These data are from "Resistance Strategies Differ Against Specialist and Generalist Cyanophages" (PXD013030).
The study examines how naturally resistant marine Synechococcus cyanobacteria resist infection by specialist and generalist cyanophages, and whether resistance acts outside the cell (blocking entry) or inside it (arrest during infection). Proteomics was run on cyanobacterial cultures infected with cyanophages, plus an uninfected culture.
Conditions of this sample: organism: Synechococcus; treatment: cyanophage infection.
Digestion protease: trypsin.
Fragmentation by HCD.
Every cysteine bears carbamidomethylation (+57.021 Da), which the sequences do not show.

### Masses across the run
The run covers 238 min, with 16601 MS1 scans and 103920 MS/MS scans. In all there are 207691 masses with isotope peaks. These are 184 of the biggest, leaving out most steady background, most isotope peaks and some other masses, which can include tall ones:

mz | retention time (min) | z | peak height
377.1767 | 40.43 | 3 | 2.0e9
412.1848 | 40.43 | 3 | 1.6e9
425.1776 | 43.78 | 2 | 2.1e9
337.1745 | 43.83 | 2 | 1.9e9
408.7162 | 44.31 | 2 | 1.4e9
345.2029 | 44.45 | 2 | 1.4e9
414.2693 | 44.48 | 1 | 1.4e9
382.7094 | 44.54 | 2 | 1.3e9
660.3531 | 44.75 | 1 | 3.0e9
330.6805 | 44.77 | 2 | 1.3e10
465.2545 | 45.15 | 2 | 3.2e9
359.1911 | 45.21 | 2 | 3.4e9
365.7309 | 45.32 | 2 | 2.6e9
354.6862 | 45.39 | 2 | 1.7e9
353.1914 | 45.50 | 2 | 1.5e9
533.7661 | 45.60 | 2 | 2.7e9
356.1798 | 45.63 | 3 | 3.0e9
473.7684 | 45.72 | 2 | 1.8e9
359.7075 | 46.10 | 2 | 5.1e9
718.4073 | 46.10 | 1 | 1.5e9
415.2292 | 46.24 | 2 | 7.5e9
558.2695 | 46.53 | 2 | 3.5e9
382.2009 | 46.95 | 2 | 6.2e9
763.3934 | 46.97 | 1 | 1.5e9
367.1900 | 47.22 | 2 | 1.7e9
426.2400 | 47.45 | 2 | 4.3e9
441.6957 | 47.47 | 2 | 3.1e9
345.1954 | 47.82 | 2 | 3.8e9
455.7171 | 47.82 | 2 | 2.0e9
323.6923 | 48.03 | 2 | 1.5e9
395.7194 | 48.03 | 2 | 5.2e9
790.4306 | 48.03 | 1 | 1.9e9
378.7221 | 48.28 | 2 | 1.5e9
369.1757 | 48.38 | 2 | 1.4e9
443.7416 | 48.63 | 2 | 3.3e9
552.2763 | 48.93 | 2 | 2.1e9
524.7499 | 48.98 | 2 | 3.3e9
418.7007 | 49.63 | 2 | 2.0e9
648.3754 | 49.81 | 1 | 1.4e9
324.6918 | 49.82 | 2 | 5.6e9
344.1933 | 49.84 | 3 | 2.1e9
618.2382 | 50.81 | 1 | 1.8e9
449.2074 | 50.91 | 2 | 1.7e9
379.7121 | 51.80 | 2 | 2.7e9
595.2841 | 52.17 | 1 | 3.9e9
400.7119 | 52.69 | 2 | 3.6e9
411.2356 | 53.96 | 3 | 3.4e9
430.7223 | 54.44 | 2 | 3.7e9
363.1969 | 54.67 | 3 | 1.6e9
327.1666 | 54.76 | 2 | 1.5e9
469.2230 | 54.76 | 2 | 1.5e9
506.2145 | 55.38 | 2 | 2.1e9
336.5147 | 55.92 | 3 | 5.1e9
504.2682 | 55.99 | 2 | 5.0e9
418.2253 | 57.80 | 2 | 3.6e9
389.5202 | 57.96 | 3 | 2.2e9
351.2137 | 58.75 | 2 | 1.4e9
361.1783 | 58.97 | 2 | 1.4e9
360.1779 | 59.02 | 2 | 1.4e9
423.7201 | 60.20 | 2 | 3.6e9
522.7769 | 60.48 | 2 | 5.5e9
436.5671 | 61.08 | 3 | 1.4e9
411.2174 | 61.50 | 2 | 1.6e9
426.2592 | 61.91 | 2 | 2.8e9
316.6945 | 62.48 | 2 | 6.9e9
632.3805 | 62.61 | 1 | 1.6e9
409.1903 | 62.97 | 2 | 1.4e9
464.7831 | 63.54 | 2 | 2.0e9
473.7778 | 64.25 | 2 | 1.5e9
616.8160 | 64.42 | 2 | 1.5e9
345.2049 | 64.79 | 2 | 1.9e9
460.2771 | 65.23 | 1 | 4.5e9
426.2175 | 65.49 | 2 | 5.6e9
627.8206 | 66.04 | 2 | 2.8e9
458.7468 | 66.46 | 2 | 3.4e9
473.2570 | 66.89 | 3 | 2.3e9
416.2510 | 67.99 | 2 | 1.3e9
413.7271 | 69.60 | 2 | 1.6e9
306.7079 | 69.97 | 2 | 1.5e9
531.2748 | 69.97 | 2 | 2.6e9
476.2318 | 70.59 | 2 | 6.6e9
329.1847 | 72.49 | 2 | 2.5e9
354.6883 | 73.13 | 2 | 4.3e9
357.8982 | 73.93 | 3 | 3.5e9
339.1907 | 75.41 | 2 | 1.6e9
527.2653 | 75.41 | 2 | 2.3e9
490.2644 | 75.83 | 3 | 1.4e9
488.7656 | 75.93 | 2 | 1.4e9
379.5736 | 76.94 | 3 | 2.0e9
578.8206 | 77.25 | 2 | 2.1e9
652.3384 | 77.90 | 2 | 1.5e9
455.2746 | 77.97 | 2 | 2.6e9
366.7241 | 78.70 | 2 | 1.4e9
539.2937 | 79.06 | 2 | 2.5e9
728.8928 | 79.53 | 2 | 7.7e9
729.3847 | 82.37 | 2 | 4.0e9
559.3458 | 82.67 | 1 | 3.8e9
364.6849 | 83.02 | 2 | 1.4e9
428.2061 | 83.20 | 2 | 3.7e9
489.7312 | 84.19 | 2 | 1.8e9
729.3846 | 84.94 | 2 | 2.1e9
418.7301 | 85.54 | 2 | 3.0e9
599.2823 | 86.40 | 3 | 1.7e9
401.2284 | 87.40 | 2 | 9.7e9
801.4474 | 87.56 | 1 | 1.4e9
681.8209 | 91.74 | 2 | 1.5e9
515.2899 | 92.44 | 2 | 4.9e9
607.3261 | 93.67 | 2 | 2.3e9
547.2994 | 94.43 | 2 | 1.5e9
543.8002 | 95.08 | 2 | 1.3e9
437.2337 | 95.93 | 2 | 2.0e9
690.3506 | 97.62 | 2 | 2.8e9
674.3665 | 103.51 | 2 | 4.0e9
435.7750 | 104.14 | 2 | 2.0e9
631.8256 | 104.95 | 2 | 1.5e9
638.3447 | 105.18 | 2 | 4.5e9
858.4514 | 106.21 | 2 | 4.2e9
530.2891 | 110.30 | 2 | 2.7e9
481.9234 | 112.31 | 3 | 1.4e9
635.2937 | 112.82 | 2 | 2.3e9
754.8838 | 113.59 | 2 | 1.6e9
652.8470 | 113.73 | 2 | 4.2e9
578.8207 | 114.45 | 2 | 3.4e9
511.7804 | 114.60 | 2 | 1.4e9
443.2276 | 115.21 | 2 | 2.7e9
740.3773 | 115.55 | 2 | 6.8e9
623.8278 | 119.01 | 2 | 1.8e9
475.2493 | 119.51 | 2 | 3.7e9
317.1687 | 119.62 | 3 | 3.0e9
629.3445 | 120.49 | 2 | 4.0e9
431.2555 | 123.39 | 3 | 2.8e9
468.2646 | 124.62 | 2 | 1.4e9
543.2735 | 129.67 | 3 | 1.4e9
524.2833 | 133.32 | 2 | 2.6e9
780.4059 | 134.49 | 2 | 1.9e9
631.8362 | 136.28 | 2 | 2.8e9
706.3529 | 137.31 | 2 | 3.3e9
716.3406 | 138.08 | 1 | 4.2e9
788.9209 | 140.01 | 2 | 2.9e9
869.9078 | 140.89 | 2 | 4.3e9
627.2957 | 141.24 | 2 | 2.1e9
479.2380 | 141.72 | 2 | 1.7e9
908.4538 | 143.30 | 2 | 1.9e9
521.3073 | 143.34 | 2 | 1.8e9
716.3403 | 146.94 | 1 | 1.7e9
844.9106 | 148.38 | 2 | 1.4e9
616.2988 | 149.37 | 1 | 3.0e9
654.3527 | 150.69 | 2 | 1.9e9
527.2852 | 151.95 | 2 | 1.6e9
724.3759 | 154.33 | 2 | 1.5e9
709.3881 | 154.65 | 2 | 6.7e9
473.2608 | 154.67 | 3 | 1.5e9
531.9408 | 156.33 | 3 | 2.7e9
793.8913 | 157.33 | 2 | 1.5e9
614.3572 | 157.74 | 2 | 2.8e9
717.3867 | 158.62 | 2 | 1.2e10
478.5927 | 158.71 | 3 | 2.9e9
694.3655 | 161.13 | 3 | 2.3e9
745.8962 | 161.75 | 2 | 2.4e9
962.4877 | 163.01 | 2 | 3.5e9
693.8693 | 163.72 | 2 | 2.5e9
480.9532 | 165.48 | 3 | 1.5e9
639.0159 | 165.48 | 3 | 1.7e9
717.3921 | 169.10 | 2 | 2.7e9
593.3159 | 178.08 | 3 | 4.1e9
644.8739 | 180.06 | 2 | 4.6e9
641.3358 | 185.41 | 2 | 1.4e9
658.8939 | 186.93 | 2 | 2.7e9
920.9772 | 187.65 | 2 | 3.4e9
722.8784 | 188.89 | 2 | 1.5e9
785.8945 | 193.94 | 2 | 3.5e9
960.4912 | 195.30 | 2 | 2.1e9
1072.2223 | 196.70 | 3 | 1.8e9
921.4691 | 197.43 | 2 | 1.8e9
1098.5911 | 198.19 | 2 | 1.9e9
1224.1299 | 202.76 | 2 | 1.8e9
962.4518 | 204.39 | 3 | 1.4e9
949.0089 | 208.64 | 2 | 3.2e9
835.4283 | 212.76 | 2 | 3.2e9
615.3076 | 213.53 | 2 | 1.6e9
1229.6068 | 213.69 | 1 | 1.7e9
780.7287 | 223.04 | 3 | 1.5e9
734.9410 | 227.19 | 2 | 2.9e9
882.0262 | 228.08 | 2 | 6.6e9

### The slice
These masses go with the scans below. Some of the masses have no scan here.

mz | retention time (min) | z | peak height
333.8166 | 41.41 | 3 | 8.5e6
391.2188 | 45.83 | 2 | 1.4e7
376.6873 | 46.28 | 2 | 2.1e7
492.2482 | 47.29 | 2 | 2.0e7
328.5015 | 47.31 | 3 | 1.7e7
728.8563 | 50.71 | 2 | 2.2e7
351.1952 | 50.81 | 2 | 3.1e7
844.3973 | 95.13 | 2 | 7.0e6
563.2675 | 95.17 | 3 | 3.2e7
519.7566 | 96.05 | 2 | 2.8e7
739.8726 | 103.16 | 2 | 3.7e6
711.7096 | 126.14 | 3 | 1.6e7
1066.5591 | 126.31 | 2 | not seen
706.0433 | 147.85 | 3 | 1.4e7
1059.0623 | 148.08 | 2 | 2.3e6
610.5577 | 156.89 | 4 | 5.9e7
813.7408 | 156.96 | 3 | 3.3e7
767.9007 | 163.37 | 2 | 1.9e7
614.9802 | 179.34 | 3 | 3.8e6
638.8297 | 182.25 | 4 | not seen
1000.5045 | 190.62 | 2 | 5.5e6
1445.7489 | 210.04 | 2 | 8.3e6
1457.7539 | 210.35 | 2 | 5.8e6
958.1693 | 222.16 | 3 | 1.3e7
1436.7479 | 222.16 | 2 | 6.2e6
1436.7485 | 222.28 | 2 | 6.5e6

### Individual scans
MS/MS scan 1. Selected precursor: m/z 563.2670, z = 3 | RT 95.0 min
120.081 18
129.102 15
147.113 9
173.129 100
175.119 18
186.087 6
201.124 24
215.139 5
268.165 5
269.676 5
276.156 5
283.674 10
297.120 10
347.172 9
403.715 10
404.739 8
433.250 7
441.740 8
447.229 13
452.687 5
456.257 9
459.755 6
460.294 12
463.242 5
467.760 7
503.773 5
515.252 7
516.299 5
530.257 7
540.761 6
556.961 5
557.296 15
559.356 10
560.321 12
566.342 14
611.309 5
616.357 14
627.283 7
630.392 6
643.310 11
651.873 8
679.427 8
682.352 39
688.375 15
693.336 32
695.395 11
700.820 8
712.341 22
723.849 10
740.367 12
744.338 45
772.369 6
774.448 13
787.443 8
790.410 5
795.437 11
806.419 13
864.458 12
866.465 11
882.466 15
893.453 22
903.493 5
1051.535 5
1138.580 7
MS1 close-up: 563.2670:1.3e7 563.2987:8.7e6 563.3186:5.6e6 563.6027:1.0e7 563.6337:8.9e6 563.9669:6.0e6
Peak identities: 120.081 -> immonium F, 129.102 -> y1-H2O, 147.113 -> y1, 173.129 -> a2, 201.124 -> b2, 276.156 -> y2, 611.309 -> y11-CH4SO 2+, 643.310 -> y11 2+, 700.820 -> y12 2+, 712.341 -> y13-CH4SO 2+, 744.338 -> y13 2+, 866.465 -> y7, 1051.535 -> y9, 1138.580 -> y10
Top candidate: SLSDM(+15.99)SGQSFDKIEK 0.99
Probable second peptide in the scan: LRDAPELSLETCKR, 3+, precursor 563.30. Ions: 175.119 -> y1, 456.257 -> b4, 463.242 -> y3, 682.352 -> b6, 693.336 -> y5, 795.437 -> b7, 806.419 -> y6, 882.466 -> b8, 893.453 -> y7

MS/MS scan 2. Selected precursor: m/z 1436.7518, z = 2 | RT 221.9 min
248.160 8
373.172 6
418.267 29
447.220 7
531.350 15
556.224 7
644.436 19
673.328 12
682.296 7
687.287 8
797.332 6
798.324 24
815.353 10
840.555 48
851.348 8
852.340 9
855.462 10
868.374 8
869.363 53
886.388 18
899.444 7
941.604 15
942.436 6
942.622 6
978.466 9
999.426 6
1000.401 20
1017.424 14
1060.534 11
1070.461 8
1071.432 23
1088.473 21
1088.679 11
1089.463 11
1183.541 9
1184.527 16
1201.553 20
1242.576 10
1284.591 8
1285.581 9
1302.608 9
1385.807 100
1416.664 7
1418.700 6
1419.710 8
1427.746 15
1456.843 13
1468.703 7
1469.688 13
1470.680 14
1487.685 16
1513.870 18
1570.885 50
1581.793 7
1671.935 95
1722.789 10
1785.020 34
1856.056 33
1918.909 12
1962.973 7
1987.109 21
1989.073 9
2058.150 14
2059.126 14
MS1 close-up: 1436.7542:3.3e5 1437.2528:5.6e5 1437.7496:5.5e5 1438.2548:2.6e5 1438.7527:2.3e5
Peak identities: 248.160 -> y2, 418.267 -> y4, 531.350 -> y5, 556.224 -> b5-NH3, 644.436 -> y6, 798.324 -> b7-NH3, 815.353 -> b7, 840.555 -> y8, 868.374 -> b8-H2O, 869.363 -> b8-NH3, 886.388 -> b8, 941.604 -> y9, 999.426 -> b9-H2O, 1000.401 -> b9-NH3, 1017.424 -> b9, 1070.461 -> b10-H2O, 1071.432 -> b10-NH3, 1088.473 -> b10, 1088.679 -> y10, 1183.541 -> b11-H2O, 1184.527 -> b11-NH3, 1201.553 -> b11, 1284.591 -> b12-H2O, 1285.581 -> b12-NH3, 1302.608 -> b12, 1385.807 -> y13, 1427.746 -> precursor-H2O 2+, 1456.843 -> y14, 1487.685 -> b15, 1513.870 -> y15, 1570.885 -> y16, 1671.935 -> y17, 1785.020 -> y18, 1856.056 -> y19, 1987.109 -> y20, 2058.150 -> y21
Top candidate: QVEDTNQAMAITGGAPAEFTPVLLGITK 0.90

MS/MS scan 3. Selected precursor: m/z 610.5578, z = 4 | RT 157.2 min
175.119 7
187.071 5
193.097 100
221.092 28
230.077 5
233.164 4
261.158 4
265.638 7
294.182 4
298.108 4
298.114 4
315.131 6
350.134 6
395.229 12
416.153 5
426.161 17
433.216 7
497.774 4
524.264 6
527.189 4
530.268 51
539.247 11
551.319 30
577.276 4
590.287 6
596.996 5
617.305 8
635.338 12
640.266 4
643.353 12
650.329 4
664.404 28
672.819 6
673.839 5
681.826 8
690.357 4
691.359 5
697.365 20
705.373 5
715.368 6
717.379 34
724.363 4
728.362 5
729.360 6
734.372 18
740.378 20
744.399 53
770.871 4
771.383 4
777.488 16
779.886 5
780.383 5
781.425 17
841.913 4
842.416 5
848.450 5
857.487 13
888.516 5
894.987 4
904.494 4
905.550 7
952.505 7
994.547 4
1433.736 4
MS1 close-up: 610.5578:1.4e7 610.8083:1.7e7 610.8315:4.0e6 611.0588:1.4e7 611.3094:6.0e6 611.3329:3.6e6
Peak identities: 175.119 -> y1, 193.097 -> a2, 221.092 -> b2, 230.077 -> DN internal, 265.638 -> y5 2+, 350.134 -> b3, 433.216 -> y4, 497.774 -> y9 2+, 530.268 -> y5, 577.276 -> PQVDH internal, 596.996 -> y16 3+, 635.338 -> y17 3+, 643.353 -> y6, 690.357 -> PQVDHI internal, 697.365 -> y18 3+, 717.379 -> y13 2+, 740.378 -> y19 3+, 744.399 -> y7, 781.425 -> y14 2+, 857.487 -> y8, 894.987 -> y16 2+, 952.505 -> y17 2+, 994.547 -> y9
Top candidate: GYEWDNIKPQVDHITLPSGNR 0.99

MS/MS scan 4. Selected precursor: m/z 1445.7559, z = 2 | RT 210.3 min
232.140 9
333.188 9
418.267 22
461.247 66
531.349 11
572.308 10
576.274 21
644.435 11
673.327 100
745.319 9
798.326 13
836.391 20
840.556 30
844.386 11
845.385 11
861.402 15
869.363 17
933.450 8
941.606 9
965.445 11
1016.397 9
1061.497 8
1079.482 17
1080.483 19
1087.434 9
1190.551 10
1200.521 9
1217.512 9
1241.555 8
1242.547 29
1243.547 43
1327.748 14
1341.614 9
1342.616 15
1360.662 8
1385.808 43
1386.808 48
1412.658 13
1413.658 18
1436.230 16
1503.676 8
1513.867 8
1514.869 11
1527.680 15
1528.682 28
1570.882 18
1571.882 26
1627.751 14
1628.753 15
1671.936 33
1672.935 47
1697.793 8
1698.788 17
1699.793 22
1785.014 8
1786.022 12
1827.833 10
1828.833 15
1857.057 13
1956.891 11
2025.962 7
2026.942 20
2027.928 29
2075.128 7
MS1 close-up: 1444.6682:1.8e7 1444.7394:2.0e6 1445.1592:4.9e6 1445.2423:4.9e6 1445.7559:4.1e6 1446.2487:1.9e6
Peak identities: 418.267 -> y4, 531.349 -> y5, 644.435 -> y6, 798.326 -> b7-NH3, 840.556 -> y8, 869.363 -> b8-NH3, 941.606 -> y9, 1016.397 -> b9-NH3, 1087.434 -> b10-NH3, 1200.521 -> b11-NH3, 1385.808 -> y13, 1386.808 -> y13 M+1, 1436.230 -> precursor-NH3 2+, 1503.676 -> b15, 1513.867 -> y15, 1514.869 -> y15 M+1, 1570.882 -> y16, 1571.882 -> y16 M+1, 1671.936 -> y17, 1672.935 -> y17 M+1, 1785.014 -> y18, 1786.022 -> y18 M+1
Top candidate: QVEDTNQAM(+15.99)AITGGAPAEFTPVLLGITK with an M+2 precursor 0.90

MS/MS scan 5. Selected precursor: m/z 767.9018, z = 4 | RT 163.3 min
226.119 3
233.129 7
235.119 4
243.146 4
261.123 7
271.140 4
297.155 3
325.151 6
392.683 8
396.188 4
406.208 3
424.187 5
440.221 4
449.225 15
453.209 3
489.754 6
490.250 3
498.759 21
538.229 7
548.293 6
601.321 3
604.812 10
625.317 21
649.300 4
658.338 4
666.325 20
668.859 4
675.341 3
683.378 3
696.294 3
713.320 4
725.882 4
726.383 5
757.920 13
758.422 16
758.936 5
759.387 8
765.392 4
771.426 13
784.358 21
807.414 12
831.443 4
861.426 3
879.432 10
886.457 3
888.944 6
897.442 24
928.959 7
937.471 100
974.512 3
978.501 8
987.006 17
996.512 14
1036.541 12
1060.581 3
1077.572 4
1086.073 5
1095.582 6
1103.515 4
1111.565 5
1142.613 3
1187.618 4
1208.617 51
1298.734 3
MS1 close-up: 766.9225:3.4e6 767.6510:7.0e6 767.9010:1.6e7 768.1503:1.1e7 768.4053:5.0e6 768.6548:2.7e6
Peak identities: 226.119 -> PQ internal, 233.129 -> PY-CO internal, 243.146 -> a3, 261.123 -> PY internal, 271.140 -> b3, 325.151 -> b4-NH3, 396.188 -> b5-NH3, 406.208 -> YNK internal, 424.187 -> PYY internal, 453.209 -> b6-NH3, 498.759 -> y9-H2O 2+, 538.229 -> PYYN internal, 601.321 -> y5, 604.812 -> y11 2+, 625.317 -> y16 3+, 658.338 -> y17 3+, 666.325 -> PYYNK internal, 668.859 -> y12 2+, 696.294 -> b9-NH3, 713.320 -> b9, 725.882 -> y13 2+, 726.383 -> y13 2+ M+1, 771.426 -> y7, 784.358 -> b10, 807.414 -> y14 2+, 879.432 -> b11-H2O, 886.457 -> y8, 888.944 -> y15 2+, 897.442 -> b11, 928.959 -> y16-NH3 2+, 937.471 -> y16 2+, 978.501 -> b12-H2O, 987.006 -> y17 2+, 996.512 -> b12, 1036.541 -> y18 2+, 1077.572 -> b13-H2O, 1086.073 -> y19 2+, 1095.582 -> b13, 1111.565 -> y10, 1142.613 -> y20 2+, 1208.617 -> y11
Top candidate: QAAAAGADGALVVVPYYNKPPQDGLAAHFR with an M+1 precursor 0.99

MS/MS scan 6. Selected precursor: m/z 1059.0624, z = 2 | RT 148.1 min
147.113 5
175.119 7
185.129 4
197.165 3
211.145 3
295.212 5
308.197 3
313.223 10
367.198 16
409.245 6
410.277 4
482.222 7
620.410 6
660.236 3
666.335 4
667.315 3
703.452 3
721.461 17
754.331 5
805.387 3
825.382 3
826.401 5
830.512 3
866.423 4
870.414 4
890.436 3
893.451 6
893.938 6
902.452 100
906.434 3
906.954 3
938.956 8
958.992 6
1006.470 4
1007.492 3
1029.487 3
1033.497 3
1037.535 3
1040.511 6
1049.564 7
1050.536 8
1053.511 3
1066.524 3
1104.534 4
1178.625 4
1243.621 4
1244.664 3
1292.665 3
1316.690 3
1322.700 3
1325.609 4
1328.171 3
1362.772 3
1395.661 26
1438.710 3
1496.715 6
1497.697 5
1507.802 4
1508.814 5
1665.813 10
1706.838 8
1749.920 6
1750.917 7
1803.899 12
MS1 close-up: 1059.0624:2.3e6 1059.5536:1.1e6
Peak identities: 147.113 -> y1, 185.129 -> AL internal, 211.145 -> LP internal, 295.212 -> b3-H2O, 308.197 -> LPP internal, 313.223 -> b3, 367.198 -> y3, 409.245 -> PPLT internal, 410.277 -> b4, 482.222 -> y4, 620.410 -> b6, 667.315 -> y7, 703.452 -> b7-H2O, 721.461 -> b7, 754.331 -> y8, 805.387 -> y17 2+, 825.382 -> y9, 893.451 -> y19-H2O 2+, 893.938 -> y19-NH3 2+, 902.452 -> y19 2+, 958.992 -> y20 2+, 1049.564 -> precursor-H2O 2+, 1066.524 -> y12, 1362.772 -> b14, 1395.661 -> y15, 1496.715 -> y16, 1706.838 -> y18, 1749.920 -> b19, 1750.917 -> b19 M+1, 1803.899 -> y19
Top candidate: KALPPLTPMTGALASGGAN(+0.98)GYK with an M+1 precursor 0.70

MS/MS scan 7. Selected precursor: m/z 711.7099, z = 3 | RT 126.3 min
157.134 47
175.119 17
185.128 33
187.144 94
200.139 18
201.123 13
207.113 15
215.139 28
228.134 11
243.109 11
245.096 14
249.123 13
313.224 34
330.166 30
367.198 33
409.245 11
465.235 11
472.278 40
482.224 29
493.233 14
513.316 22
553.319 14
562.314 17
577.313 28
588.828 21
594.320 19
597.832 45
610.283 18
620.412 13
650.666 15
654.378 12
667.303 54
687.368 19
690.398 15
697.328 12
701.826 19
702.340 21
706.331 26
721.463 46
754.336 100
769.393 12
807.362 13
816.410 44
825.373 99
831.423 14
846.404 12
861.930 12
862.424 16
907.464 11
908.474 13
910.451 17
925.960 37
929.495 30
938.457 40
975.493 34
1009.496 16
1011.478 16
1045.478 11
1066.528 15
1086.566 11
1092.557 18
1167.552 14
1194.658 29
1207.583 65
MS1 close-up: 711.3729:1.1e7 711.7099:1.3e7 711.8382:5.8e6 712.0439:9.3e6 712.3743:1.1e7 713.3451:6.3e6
Peak identities: 157.134 -> AL-CO internal, 185.128 -> AL internal, 187.144 -> LT-CO internal, 200.139 -> b2, 215.139 -> LT internal, 245.096 -> PM(+15.99) internal, 313.224 -> b3, 367.198 -> y3, 409.245 -> PPLT internal, 482.224 -> y4, 562.314 -> b11 2+, 588.828 -> b12-H2O 2+, 597.832 -> b12 2+, 610.283 -> y6, 620.412 -> b6, 654.378 -> b13 2+, 667.303 -> y7, 697.328 -> y15-H2O 2+, 706.331 -> y15 2+, 721.463 -> b7, 754.336 -> y8, 807.362 -> y9-H2O, 825.373 -> y9, 861.930 -> y18 2+, 910.451 -> y19 2+, 938.457 -> y10, 1009.496 -> y11, 1066.528 -> y12, 1194.658 -> b12
Top candidate: KALPPLTPM(+15.99)TGALASGGAN(+0.98)GYK with an M+1 precursor 0.60

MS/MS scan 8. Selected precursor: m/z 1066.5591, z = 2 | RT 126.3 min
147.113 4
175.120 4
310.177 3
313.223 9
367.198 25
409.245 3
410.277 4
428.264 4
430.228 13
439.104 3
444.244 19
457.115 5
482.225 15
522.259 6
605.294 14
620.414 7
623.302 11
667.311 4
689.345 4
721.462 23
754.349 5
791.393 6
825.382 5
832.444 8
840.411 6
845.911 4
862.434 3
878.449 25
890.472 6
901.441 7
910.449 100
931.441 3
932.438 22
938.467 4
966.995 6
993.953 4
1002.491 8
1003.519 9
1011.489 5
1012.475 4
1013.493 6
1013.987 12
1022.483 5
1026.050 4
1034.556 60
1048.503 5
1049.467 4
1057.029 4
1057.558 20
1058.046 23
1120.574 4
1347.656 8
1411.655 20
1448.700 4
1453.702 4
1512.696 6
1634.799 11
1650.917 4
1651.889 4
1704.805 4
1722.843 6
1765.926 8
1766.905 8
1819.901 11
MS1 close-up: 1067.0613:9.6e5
Peak identities: 147.113 -> y1, 310.177 -> y2, 313.223 -> b3, 367.198 -> y3, 409.245 -> PPLT internal, 410.277 -> b4, 482.225 -> y4, 620.414 -> b6, 667.311 -> y7, 721.462 -> b7, 754.349 -> y8, 825.382 -> y9, 878.449 -> y19-CH4SO 2+, 901.441 -> y19-H2O 2+, 910.449 -> y19 2+, 938.467 -> y10, 966.995 -> y20 2+, 1034.556 -> precursor-CH4SO 2+, 1048.503 -> y12-H2O, 1057.558 -> precursor-H2O 2+, 1058.046 -> precursor-NH3 2+, 1347.656 -> y15-CH4SO, 1411.655 -> y15, 1448.700 -> y16-CH4SO, 1512.696 -> y16, 1650.917 -> b18, 1704.805 -> y18-H2O, 1722.843 -> y18, 1765.926 -> b19, 1819.901 -> y19
Top candidate: KALPPLTPM(+15.99)TGALASGGAN(+0.98)GYK 0.98

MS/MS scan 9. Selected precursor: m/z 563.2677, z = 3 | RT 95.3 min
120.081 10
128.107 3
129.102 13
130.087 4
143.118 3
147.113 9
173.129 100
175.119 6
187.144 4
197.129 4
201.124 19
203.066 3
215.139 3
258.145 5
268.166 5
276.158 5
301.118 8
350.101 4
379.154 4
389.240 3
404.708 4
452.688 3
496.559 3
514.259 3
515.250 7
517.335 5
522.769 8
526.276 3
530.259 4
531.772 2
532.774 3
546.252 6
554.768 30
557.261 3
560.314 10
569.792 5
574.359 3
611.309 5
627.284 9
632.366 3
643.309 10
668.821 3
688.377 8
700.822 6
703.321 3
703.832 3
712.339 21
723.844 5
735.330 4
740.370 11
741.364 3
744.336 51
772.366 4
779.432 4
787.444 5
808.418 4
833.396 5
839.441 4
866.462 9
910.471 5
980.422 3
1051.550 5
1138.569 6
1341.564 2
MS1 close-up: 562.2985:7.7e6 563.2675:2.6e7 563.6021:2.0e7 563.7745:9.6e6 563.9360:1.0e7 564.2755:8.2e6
The same precursor as scan 1 and at about the same time. Recurring here: that scan's y1, y2, y7, y9, y10, y11 2+, y12 2+ and y13 2+.
Peak identities: 120.081 -> immonium F, 129.102 -> y1-H2O, 130.087 -> y1-NH3, 147.113 -> y1, 173.129 -> a2, 201.124 -> b2, 203.066 -> SD internal, 258.145 -> y2-H2O, 276.158 -> y2, 350.101 -> SDM(+15.99) internal, 389.240 -> y3, 496.559 -> y13 3+, 517.335 -> y4, 526.276 -> y9 2+, 557.261 -> precursor-H2O 3+, 569.792 -> y10 2+, 611.309 -> y11-CH4SO 2+, 632.366 -> y5, 643.309 -> y11 2+, 668.821 -> y12-CH4SO 2+, 700.822 -> y12 2+, 712.339 -> y13-CH4SO 2+, 735.330 -> y13-H2O 2+, 744.336 -> y13 2+, 779.432 -> y6, 866.462 -> y7, 1051.550 -> y9, 1138.569 -> y10
Top candidate: SLSDM(+15.99)SGQSFDKIEK 0.99

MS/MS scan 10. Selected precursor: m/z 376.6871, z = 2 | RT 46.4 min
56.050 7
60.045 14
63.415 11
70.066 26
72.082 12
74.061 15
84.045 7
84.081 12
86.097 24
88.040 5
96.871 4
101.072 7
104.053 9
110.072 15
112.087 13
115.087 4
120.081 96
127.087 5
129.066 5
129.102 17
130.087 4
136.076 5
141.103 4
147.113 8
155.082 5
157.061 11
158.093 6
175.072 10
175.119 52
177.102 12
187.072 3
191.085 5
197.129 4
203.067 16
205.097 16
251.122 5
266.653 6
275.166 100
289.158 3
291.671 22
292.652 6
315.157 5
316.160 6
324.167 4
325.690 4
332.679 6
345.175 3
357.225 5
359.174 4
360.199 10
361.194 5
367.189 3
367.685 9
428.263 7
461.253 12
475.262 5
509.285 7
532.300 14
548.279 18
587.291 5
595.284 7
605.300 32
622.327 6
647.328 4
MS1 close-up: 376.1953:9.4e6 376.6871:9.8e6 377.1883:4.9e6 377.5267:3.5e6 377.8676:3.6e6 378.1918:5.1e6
Peak identities: 60.045 -> immonium S, 74.061 -> immonium T, 84.045 -> immonium Q-NH3, 101.072 -> immonium Q, 112.087 -> immonium R-NH3, 120.081 -> immonium F, 158.093 -> y1-NH3, 175.119 -> y1, 177.102 -> a2, 205.097 -> b2, 360.199 -> y3, 367.685 -> precursor-H2O 2+, 548.279 -> y5, 587.291 -> y6-H2O, 605.300 -> y6
Top candidate: FGSTGQR 0.99

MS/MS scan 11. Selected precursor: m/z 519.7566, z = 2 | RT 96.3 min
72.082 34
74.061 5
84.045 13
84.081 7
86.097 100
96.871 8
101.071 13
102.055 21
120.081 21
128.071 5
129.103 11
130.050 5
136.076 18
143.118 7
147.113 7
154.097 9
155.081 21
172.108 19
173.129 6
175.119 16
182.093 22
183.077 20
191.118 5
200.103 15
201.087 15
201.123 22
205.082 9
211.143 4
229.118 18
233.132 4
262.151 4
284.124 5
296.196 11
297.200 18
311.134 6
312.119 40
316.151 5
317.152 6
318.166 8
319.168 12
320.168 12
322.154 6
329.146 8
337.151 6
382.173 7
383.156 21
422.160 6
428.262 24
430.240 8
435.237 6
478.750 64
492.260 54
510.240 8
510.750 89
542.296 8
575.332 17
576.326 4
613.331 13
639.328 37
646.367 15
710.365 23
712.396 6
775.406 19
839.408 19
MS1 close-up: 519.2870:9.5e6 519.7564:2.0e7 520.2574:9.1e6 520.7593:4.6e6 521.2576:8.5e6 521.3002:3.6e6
Peak identities: 84.045 -> immonium E-H2O, 86.097 -> immonium L/I, 101.071 -> a1, 102.055 -> immonium E, 120.081 -> immonium F, 172.108 -> a2, 175.119 -> y1, 182.093 -> b2-H2O, 183.077 -> b2-NH3, 200.103 -> b2, 201.087 -> AE internal, 311.134 -> b3-H2O, 312.119 -> b3-NH3, 320.168 -> y5 2+, 322.154 -> y2, 329.146 -> b3, 382.173 -> b4-H2O, 383.156 -> b4-NH3, 428.262 -> y4-CH4SO, 435.237 -> y3, 492.260 -> y4, 510.750 -> precursor-H2O 2+, 575.332 -> y5-CH4SO, 639.328 -> y5, 646.367 -> y6-CH4SO, 710.365 -> y6, 775.406 -> y7-CH4SO, 839.408 -> y7
Top candidate: QAEAFGLM(+15.99)R 0.99

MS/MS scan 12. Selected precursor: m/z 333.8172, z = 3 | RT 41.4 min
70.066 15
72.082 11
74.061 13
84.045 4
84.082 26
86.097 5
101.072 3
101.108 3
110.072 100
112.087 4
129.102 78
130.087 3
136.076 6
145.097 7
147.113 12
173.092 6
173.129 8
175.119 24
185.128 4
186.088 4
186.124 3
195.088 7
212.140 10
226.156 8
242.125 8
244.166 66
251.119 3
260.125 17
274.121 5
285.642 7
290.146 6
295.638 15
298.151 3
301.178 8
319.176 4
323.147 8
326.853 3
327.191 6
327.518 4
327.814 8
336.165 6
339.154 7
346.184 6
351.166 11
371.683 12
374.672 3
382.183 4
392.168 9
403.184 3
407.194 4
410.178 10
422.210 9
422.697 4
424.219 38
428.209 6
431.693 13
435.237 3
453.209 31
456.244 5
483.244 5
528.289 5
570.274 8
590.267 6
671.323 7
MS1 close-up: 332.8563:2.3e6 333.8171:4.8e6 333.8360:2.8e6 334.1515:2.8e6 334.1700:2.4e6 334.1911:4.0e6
Peak identities: 110.072 -> immonium H, 112.087 -> immonium R-NH3, 136.076 -> immonium Y, 175.119 -> y1, 186.088 -> GGA internal, 195.088 -> b2, 274.121 -> b6 2+, 290.146 -> y2, 295.638 -> y4 2+, 323.147 -> b4, 327.814 -> precursor-H2O 3+, 339.154 -> y5 2+, 374.672 -> y6 2+, 382.183 -> a5, 392.168 -> b5-H2O, 403.184 -> y7 2+, 410.178 -> b5, 431.693 -> y8 2+, 453.209 -> y3, 590.267 -> y4
Top candidate: HGGASHYDR 0.99

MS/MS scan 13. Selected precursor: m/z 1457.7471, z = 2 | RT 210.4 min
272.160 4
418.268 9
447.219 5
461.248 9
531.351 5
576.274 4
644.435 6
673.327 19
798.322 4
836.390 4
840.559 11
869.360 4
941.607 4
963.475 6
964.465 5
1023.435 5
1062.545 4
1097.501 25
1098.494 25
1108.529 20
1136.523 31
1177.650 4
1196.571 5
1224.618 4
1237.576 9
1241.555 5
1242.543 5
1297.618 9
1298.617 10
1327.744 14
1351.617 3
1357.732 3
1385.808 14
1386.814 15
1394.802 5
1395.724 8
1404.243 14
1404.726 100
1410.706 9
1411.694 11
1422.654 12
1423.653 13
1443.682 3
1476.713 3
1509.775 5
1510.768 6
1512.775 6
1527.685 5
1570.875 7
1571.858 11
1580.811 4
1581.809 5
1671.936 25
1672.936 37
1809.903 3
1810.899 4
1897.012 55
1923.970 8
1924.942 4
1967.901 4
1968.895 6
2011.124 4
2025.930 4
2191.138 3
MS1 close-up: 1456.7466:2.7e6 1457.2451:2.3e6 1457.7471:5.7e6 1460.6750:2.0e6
Peak identities: 418.268 -> y4, 531.351 -> y5, 644.435 -> y6, 840.559 -> y8, 941.607 -> y9, 1385.808 -> y13, 1386.814 -> y13 M+1, 1570.875 -> y16, 1671.936 -> y17, 1672.936 -> y17 M+1
Top candidate: (+26.02)-QVEDTNQAM(+15.99)AITGGAPAEFTPVLLGITK 0.25

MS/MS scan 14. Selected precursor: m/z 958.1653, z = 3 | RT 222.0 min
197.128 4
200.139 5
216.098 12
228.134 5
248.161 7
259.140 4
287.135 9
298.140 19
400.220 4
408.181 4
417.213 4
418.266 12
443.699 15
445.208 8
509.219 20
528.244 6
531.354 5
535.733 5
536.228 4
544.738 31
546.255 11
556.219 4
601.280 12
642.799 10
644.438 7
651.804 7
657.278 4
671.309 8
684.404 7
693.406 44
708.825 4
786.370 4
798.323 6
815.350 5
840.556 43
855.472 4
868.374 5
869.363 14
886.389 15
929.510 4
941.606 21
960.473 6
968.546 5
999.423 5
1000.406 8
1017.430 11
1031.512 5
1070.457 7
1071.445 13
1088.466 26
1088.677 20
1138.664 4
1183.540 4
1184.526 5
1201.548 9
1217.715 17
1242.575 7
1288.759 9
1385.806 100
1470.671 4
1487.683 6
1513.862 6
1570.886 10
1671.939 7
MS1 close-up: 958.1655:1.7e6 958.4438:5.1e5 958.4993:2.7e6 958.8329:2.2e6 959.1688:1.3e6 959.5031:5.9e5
The same neutral mass as scan 2, at another charge and at about the same time. Recurring here: scan 2's y6, y8, y9, y10, y13, y15, y16 and y17.
Peak identities: 197.128 -> PV internal, 200.139 -> a2, 216.098 -> TN internal, 228.134 -> b2, 248.161 -> y2, 287.135 -> TGGA internal, 298.140 -> PAE internal, 418.266 -> y4, 445.208 -> PAEF internal, 531.354 -> y5, 546.255 -> PAEFT internal, 644.438 -> y6, 684.404 -> y13-H2O 2+, 693.406 -> y13 2+, 798.323 -> b7-NH3, 815.350 -> b7, 840.556 -> y8, 868.374 -> b8-H2O, 869.363 -> b8-NH3, 886.389 -> b8, 941.606 -> y9, 999.423 -> b9-H2O, 1000.406 -> b9-NH3, 1017.430 -> b9, 1070.457 -> b10-H2O, 1071.445 -> b10-NH3, 1088.466 -> b10, 1088.677 -> y10, 1183.540 -> b11-H2O, 1184.526 -> b11-NH3, 1201.548 -> b11, 1217.715 -> y11, 1288.759 -> y12, 1385.806 -> y13, 1487.683 -> b15, 1513.862 -> y15, 1570.886 -> y16, 1671.939 -> y17
Top candidate: QVEDTNQAMAITGGAPAEFTPVLLGITK 0.99

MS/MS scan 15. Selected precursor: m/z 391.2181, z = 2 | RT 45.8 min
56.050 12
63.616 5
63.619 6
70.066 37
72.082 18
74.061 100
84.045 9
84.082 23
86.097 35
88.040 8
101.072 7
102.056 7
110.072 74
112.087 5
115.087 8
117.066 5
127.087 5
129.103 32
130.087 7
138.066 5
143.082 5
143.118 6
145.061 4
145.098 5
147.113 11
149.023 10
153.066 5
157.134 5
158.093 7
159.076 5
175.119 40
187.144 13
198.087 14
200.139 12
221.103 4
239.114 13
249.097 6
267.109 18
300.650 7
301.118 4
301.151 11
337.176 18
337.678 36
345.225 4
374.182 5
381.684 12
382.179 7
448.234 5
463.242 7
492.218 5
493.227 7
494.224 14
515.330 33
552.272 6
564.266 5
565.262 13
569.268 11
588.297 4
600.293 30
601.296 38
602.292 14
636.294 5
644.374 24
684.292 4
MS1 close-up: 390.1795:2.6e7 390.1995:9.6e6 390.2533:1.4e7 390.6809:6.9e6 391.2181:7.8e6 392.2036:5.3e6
Peak identities: 72.082 -> immonium V, 84.045 -> immonium E-H2O, 102.056 -> immonium E, 110.072 -> immonium H, 112.087 -> immonium R-NH3, 158.093 -> y1-NH3, 175.119 -> y1, 239.114 -> a2, 249.097 -> b2-H2O, 267.109 -> b2, 345.225 -> y3, 515.330 -> y5, 644.374 -> y6
Top candidate: HEAVAVR 0.90

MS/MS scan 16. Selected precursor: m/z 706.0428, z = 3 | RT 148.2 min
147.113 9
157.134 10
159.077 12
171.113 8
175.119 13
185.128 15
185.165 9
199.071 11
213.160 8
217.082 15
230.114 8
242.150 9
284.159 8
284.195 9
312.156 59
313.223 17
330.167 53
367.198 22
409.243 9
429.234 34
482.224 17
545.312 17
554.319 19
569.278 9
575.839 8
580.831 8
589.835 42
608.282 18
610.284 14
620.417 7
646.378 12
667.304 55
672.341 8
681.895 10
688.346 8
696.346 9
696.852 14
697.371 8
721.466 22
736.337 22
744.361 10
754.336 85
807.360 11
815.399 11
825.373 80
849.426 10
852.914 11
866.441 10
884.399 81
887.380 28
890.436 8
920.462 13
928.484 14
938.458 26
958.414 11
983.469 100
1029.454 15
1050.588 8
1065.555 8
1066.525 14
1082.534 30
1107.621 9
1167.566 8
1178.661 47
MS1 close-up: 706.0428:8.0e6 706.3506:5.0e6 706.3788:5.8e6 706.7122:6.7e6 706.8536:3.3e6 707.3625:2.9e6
Against scan 8, this peptide measures about 16.00 Da lighter. Shared peaks include scan 8's b7, y1, y3, y4, y7, y8, y9 and y10.
Peak identities: 147.113 -> y1, 157.134 -> AL-CO internal, 159.077 -> TG internal, 185.128 -> AL internal, 230.114 -> TGA internal, 242.150 -> GAL internal, 313.223 -> b3, 367.198 -> y3, 409.243 -> PPLT internal, 482.224 -> y4, 545.312 -> b11-H2O 2+, 554.319 -> b11 2+, 580.831 -> b12-H2O 2+, 589.835 -> b12 2+, 610.284 -> y6, 620.417 -> b6, 646.378 -> b13 2+, 667.304 -> y7, 681.895 -> b14 2+, 721.466 -> b7, 754.336 -> y8, 807.360 -> y9-H2O, 825.373 -> y9, 938.458 -> y10, 1066.525 -> y12, 1107.621 -> b11, 1167.566 -> y13, 1178.661 -> b12
Top candidate: KALPPLTPMTGALASGGAN(+0.98)GYK 0.99

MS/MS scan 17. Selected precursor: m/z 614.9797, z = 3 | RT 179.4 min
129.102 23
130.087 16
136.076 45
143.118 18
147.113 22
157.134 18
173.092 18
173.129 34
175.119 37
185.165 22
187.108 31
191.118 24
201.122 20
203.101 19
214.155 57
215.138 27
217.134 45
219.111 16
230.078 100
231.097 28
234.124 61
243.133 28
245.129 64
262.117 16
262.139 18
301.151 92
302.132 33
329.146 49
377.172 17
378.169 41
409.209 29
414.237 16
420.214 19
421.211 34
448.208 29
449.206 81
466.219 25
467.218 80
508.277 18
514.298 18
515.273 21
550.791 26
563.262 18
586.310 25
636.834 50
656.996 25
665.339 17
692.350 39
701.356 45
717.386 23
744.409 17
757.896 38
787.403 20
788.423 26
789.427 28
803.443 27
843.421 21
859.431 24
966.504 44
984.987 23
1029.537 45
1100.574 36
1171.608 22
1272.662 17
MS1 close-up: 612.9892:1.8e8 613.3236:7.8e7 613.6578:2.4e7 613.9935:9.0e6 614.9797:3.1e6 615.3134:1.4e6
Peak identities: 129.102 -> y1-H2O, 130.087 -> y1-NH3, 147.113 -> y1, 230.078 -> b3, 262.139 -> y2, 301.151 -> a4, 329.146 -> b4, 409.209 -> y3, 421.211 -> y7-H2O 2+, 508.277 -> y4, 515.273 -> y9 2+, 550.791 -> y10 2+, 586.310 -> y11 2+, 636.834 -> y12 2+, 692.350 -> y13-H2O 2+, 701.356 -> y13 2+, 744.409 -> y6, 757.896 -> y14 2+, 859.431 -> y7, 1029.537 -> y9, 1100.574 -> y10, 1171.608 -> y11, 1272.662 -> y12
Top candidate: GGDVIETAAGLDHVVFDK 0.99

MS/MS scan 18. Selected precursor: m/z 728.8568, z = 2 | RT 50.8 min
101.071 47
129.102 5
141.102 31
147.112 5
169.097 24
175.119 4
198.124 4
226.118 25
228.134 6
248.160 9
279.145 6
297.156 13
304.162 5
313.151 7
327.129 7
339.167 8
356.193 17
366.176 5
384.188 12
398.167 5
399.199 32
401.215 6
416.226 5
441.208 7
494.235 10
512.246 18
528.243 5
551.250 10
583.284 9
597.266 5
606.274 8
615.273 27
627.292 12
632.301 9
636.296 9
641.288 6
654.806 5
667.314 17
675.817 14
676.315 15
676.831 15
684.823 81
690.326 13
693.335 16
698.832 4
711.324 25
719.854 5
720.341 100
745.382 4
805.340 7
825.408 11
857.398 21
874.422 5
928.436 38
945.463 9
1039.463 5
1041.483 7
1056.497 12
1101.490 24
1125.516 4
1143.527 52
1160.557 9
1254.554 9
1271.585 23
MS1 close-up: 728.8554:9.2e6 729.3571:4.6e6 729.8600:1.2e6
Peak identities: -
Top candidate: unknown

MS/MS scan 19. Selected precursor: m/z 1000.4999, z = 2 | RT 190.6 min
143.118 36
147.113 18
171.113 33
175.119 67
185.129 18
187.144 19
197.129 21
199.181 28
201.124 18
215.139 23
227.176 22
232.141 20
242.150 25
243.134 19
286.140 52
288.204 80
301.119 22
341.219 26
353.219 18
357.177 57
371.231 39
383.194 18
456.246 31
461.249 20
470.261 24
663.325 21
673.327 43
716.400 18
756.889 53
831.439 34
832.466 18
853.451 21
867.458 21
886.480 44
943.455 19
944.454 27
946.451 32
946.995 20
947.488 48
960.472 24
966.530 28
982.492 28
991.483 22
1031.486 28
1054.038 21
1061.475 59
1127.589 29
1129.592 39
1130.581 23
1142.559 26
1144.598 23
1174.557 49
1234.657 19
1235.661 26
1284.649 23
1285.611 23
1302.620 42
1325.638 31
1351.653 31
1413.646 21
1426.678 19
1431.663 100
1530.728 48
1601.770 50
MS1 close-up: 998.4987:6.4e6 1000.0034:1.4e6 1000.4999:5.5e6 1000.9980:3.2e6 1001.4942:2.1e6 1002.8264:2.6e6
Peak identities: 175.119 -> y1, 201.124 -> a2, 242.150 -> GIA internal, 286.140 -> b3, 288.204 -> y2, 341.219 -> GIAV internal, 357.177 -> VEQ internal, 470.261 -> b5, 716.400 -> y6, 946.451 -> y8, 991.483 -> precursor-H2O 2+, 1061.475 -> y9, 1174.557 -> y10, 1302.620 -> y11, 1413.646 -> b13, 1431.663 -> y12, 1530.728 -> y13, 1601.770 -> y14
Top candidate: LN(+0.98)GIAVEQLDDDELADLR 0.95

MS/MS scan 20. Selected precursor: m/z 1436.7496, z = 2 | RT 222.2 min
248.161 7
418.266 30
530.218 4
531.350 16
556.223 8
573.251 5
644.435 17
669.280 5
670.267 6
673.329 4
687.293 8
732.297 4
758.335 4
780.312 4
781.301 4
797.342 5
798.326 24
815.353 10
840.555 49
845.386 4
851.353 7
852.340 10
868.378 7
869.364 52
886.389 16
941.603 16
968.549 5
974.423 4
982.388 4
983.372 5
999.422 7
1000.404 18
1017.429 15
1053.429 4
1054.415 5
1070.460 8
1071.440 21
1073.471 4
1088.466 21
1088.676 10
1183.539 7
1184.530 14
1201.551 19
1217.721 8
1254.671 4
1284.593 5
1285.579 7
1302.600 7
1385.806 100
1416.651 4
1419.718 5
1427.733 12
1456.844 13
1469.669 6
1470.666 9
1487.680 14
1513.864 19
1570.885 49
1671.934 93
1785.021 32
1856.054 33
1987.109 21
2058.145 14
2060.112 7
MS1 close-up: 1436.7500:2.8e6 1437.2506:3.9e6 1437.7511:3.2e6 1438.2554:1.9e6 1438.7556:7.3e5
Same precursor as scan 2 and at about the same time. The peaks in common include that scan's y14, y15, y16, y17, y18, y19, y20 and y21.
Peak identities: 248.161 -> y2, 418.266 -> y4, 531.350 -> y5, 556.223 -> b5-NH3, 573.251 -> b5, 644.435 -> y6, 669.280 -> b6-H2O, 670.267 -> b6-NH3, 687.293 -> b6, 797.342 -> b7-H2O, 798.326 -> b7-NH3, 815.353 -> b7, 840.555 -> y8, 868.378 -> b8-H2O, 869.364 -> b8-NH3, 886.389 -> b8, 941.603 -> y9, 999.422 -> b9-H2O, 1000.404 -> b9-NH3, 1017.429 -> b9, 1070.460 -> b10-H2O, 1071.440 -> b10-NH3, 1088.466 -> b10, 1088.676 -> y10, 1183.539 -> b11-H2O, 1184.530 -> b11-NH3, 1201.551 -> b11, 1217.721 -> y11, 1284.593 -> b12-H2O, 1285.579 -> b12-NH3, 1302.600 -> b12, 1385.806 -> y13, 1416.651 -> b14, 1427.733 -> precursor-H2O 2+, 1456.844 -> y14, 1469.669 -> b15-H2O, 1470.666 -> b15-NH3, 1487.680 -> b15, 1513.864 -> y15, 1570.885 -> y16, 1671.934 -> y17, 1785.021 -> y18, 1856.054 -> y19, 1987.109 -> y20, 2058.145 -> y21
Top candidate: QVEDTNQAMAITGGAPAEFTPVLLGITK 0.99

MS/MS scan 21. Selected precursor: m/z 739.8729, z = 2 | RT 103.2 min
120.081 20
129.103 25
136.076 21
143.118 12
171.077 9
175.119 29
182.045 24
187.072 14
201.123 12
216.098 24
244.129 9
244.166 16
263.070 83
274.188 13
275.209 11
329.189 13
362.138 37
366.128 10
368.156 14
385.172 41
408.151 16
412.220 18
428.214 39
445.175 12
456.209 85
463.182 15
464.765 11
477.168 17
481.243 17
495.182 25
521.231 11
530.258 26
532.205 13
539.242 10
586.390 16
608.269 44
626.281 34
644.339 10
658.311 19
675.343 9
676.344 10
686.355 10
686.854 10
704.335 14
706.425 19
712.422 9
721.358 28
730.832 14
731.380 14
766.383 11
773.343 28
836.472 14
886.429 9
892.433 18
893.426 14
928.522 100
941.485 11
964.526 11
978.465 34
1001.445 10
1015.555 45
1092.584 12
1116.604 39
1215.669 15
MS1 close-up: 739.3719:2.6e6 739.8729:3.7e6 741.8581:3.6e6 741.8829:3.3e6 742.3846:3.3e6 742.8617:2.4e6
Peak identities: 175.119 -> y1, 216.098 -> GGT internal, 263.070 -> b2, 274.188 -> y2, 362.138 -> b3, 445.175 -> b4-H2O, 463.182 -> b4, 464.765 -> y10 2+, 532.205 -> b5-H2O, 928.522 -> y10, 1015.555 -> y11, 1116.604 -> y12, 1215.669 -> y13
Top candidate: DM(+15.99)VTSPGGTTIAGVR with an M+1 precursor 0.90

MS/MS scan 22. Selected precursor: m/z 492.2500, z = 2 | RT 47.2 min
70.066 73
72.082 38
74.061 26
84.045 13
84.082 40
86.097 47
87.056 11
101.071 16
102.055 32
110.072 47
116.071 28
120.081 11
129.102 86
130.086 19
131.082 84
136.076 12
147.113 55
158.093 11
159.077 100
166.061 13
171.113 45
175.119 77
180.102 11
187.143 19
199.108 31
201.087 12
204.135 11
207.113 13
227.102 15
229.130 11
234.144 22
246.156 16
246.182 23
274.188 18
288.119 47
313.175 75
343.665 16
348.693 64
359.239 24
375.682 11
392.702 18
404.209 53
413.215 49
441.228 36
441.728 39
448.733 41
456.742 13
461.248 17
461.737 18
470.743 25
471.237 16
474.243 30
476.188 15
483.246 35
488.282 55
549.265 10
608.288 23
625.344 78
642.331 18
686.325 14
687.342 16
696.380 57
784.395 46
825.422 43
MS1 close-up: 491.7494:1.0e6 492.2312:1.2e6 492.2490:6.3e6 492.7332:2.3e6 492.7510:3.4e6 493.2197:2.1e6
Peak identities: 84.045 -> immonium E-H2O, 86.097 -> immonium L/I, 102.055 -> immonium E, 110.072 -> immonium H, 131.082 -> a2, 158.093 -> y1-NH3, 159.077 -> b2, 175.119 -> y1, 201.087 -> AE internal, 229.130 -> y2-NH3, 246.156 -> y2, 288.119 -> b3, 313.175 -> y5 2+, 348.693 -> y6 2+, 359.239 -> y3, 404.209 -> y7-H2O 2+, 413.215 -> y7 2+, 448.733 -> y8 2+, 483.246 -> precursor-H2O 2+, 488.282 -> y4, 625.344 -> y5, 696.380 -> y6, 825.422 -> y7
Top candidate: SAEAHELAR 0.99

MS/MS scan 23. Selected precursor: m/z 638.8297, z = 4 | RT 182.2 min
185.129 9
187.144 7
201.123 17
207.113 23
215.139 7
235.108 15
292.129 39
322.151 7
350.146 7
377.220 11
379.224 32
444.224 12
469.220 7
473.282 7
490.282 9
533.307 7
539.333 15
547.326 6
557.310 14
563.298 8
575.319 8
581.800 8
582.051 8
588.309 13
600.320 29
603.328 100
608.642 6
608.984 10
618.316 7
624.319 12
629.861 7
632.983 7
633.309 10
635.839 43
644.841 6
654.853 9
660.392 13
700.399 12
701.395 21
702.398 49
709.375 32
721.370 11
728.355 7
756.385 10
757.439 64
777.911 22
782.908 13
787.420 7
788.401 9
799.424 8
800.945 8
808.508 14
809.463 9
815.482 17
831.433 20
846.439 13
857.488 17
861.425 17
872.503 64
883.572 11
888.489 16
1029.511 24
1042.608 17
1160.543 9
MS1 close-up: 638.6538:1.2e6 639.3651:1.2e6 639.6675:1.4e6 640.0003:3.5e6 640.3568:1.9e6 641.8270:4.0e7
Peak identities: -
Top candidate: no confident match

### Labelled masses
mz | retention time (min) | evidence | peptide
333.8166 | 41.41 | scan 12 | HGGASHYDR
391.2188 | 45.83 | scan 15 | HEAVAVR
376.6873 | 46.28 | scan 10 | FGSTGQR
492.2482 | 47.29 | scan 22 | SAEAHELAR
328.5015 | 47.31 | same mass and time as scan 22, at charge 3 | SAEAHELAR
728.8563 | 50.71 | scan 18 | unassigned
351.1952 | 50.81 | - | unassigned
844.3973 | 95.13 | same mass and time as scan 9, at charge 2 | SLSDM(+15.99)SGQSFDKIEK
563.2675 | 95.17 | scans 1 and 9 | SLSDM(+15.99)SGQSFDKIEK
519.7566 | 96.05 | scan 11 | QAEAFGLM(+15.99)R
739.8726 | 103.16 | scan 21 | DM(+15.99)VTSPGGTTIAGVR with an M+1 precursor
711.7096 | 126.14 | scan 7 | KALPPLTPM(+15.99)TGALASGGAN(+0.98)GYK with an M+1 precursor (uncertain)
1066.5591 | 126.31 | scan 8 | KALPPLTPM(+15.99)TGALASGGAN(+0.98)GYK
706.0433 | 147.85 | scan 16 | KALPPLTPMTGALASGGAN(+0.98)GYK
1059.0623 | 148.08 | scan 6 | KALPPLTPMTGALASGGAN(+0.98)GYK with an M+1 precursor (uncertain)
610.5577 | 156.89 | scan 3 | GYEWDNIKPQVDHITLPSGNR
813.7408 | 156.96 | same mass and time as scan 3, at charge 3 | GYEWDNIKPQVDHITLPSGNR
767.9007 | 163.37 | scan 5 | QAAAAGADGALVVVPYYNKPPQDGLAAHFR with an M+1 precursor
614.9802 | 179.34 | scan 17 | GGDVIETAAGLDHVVFDK
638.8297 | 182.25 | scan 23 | unassigned
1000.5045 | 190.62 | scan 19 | LN(+0.98)GIAVEQLDDDELADLR
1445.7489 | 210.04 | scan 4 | QVEDTNQAM(+15.99)AITGGAPAEFTPVLLGITK with an M+2 precursor
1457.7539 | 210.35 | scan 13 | (+26.02)-QVEDTNQAM(+15.99)AITGGAPAEFTPVLLGITK (only a guess)
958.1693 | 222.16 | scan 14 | QVEDTNQAMAITGGAPAEFTPVLLGITK
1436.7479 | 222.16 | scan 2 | QVEDTNQAMAITGGAPAEFTPVLLGITK
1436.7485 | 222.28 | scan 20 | QVEDTNQAMAITGGAPAEFTPVLLGITK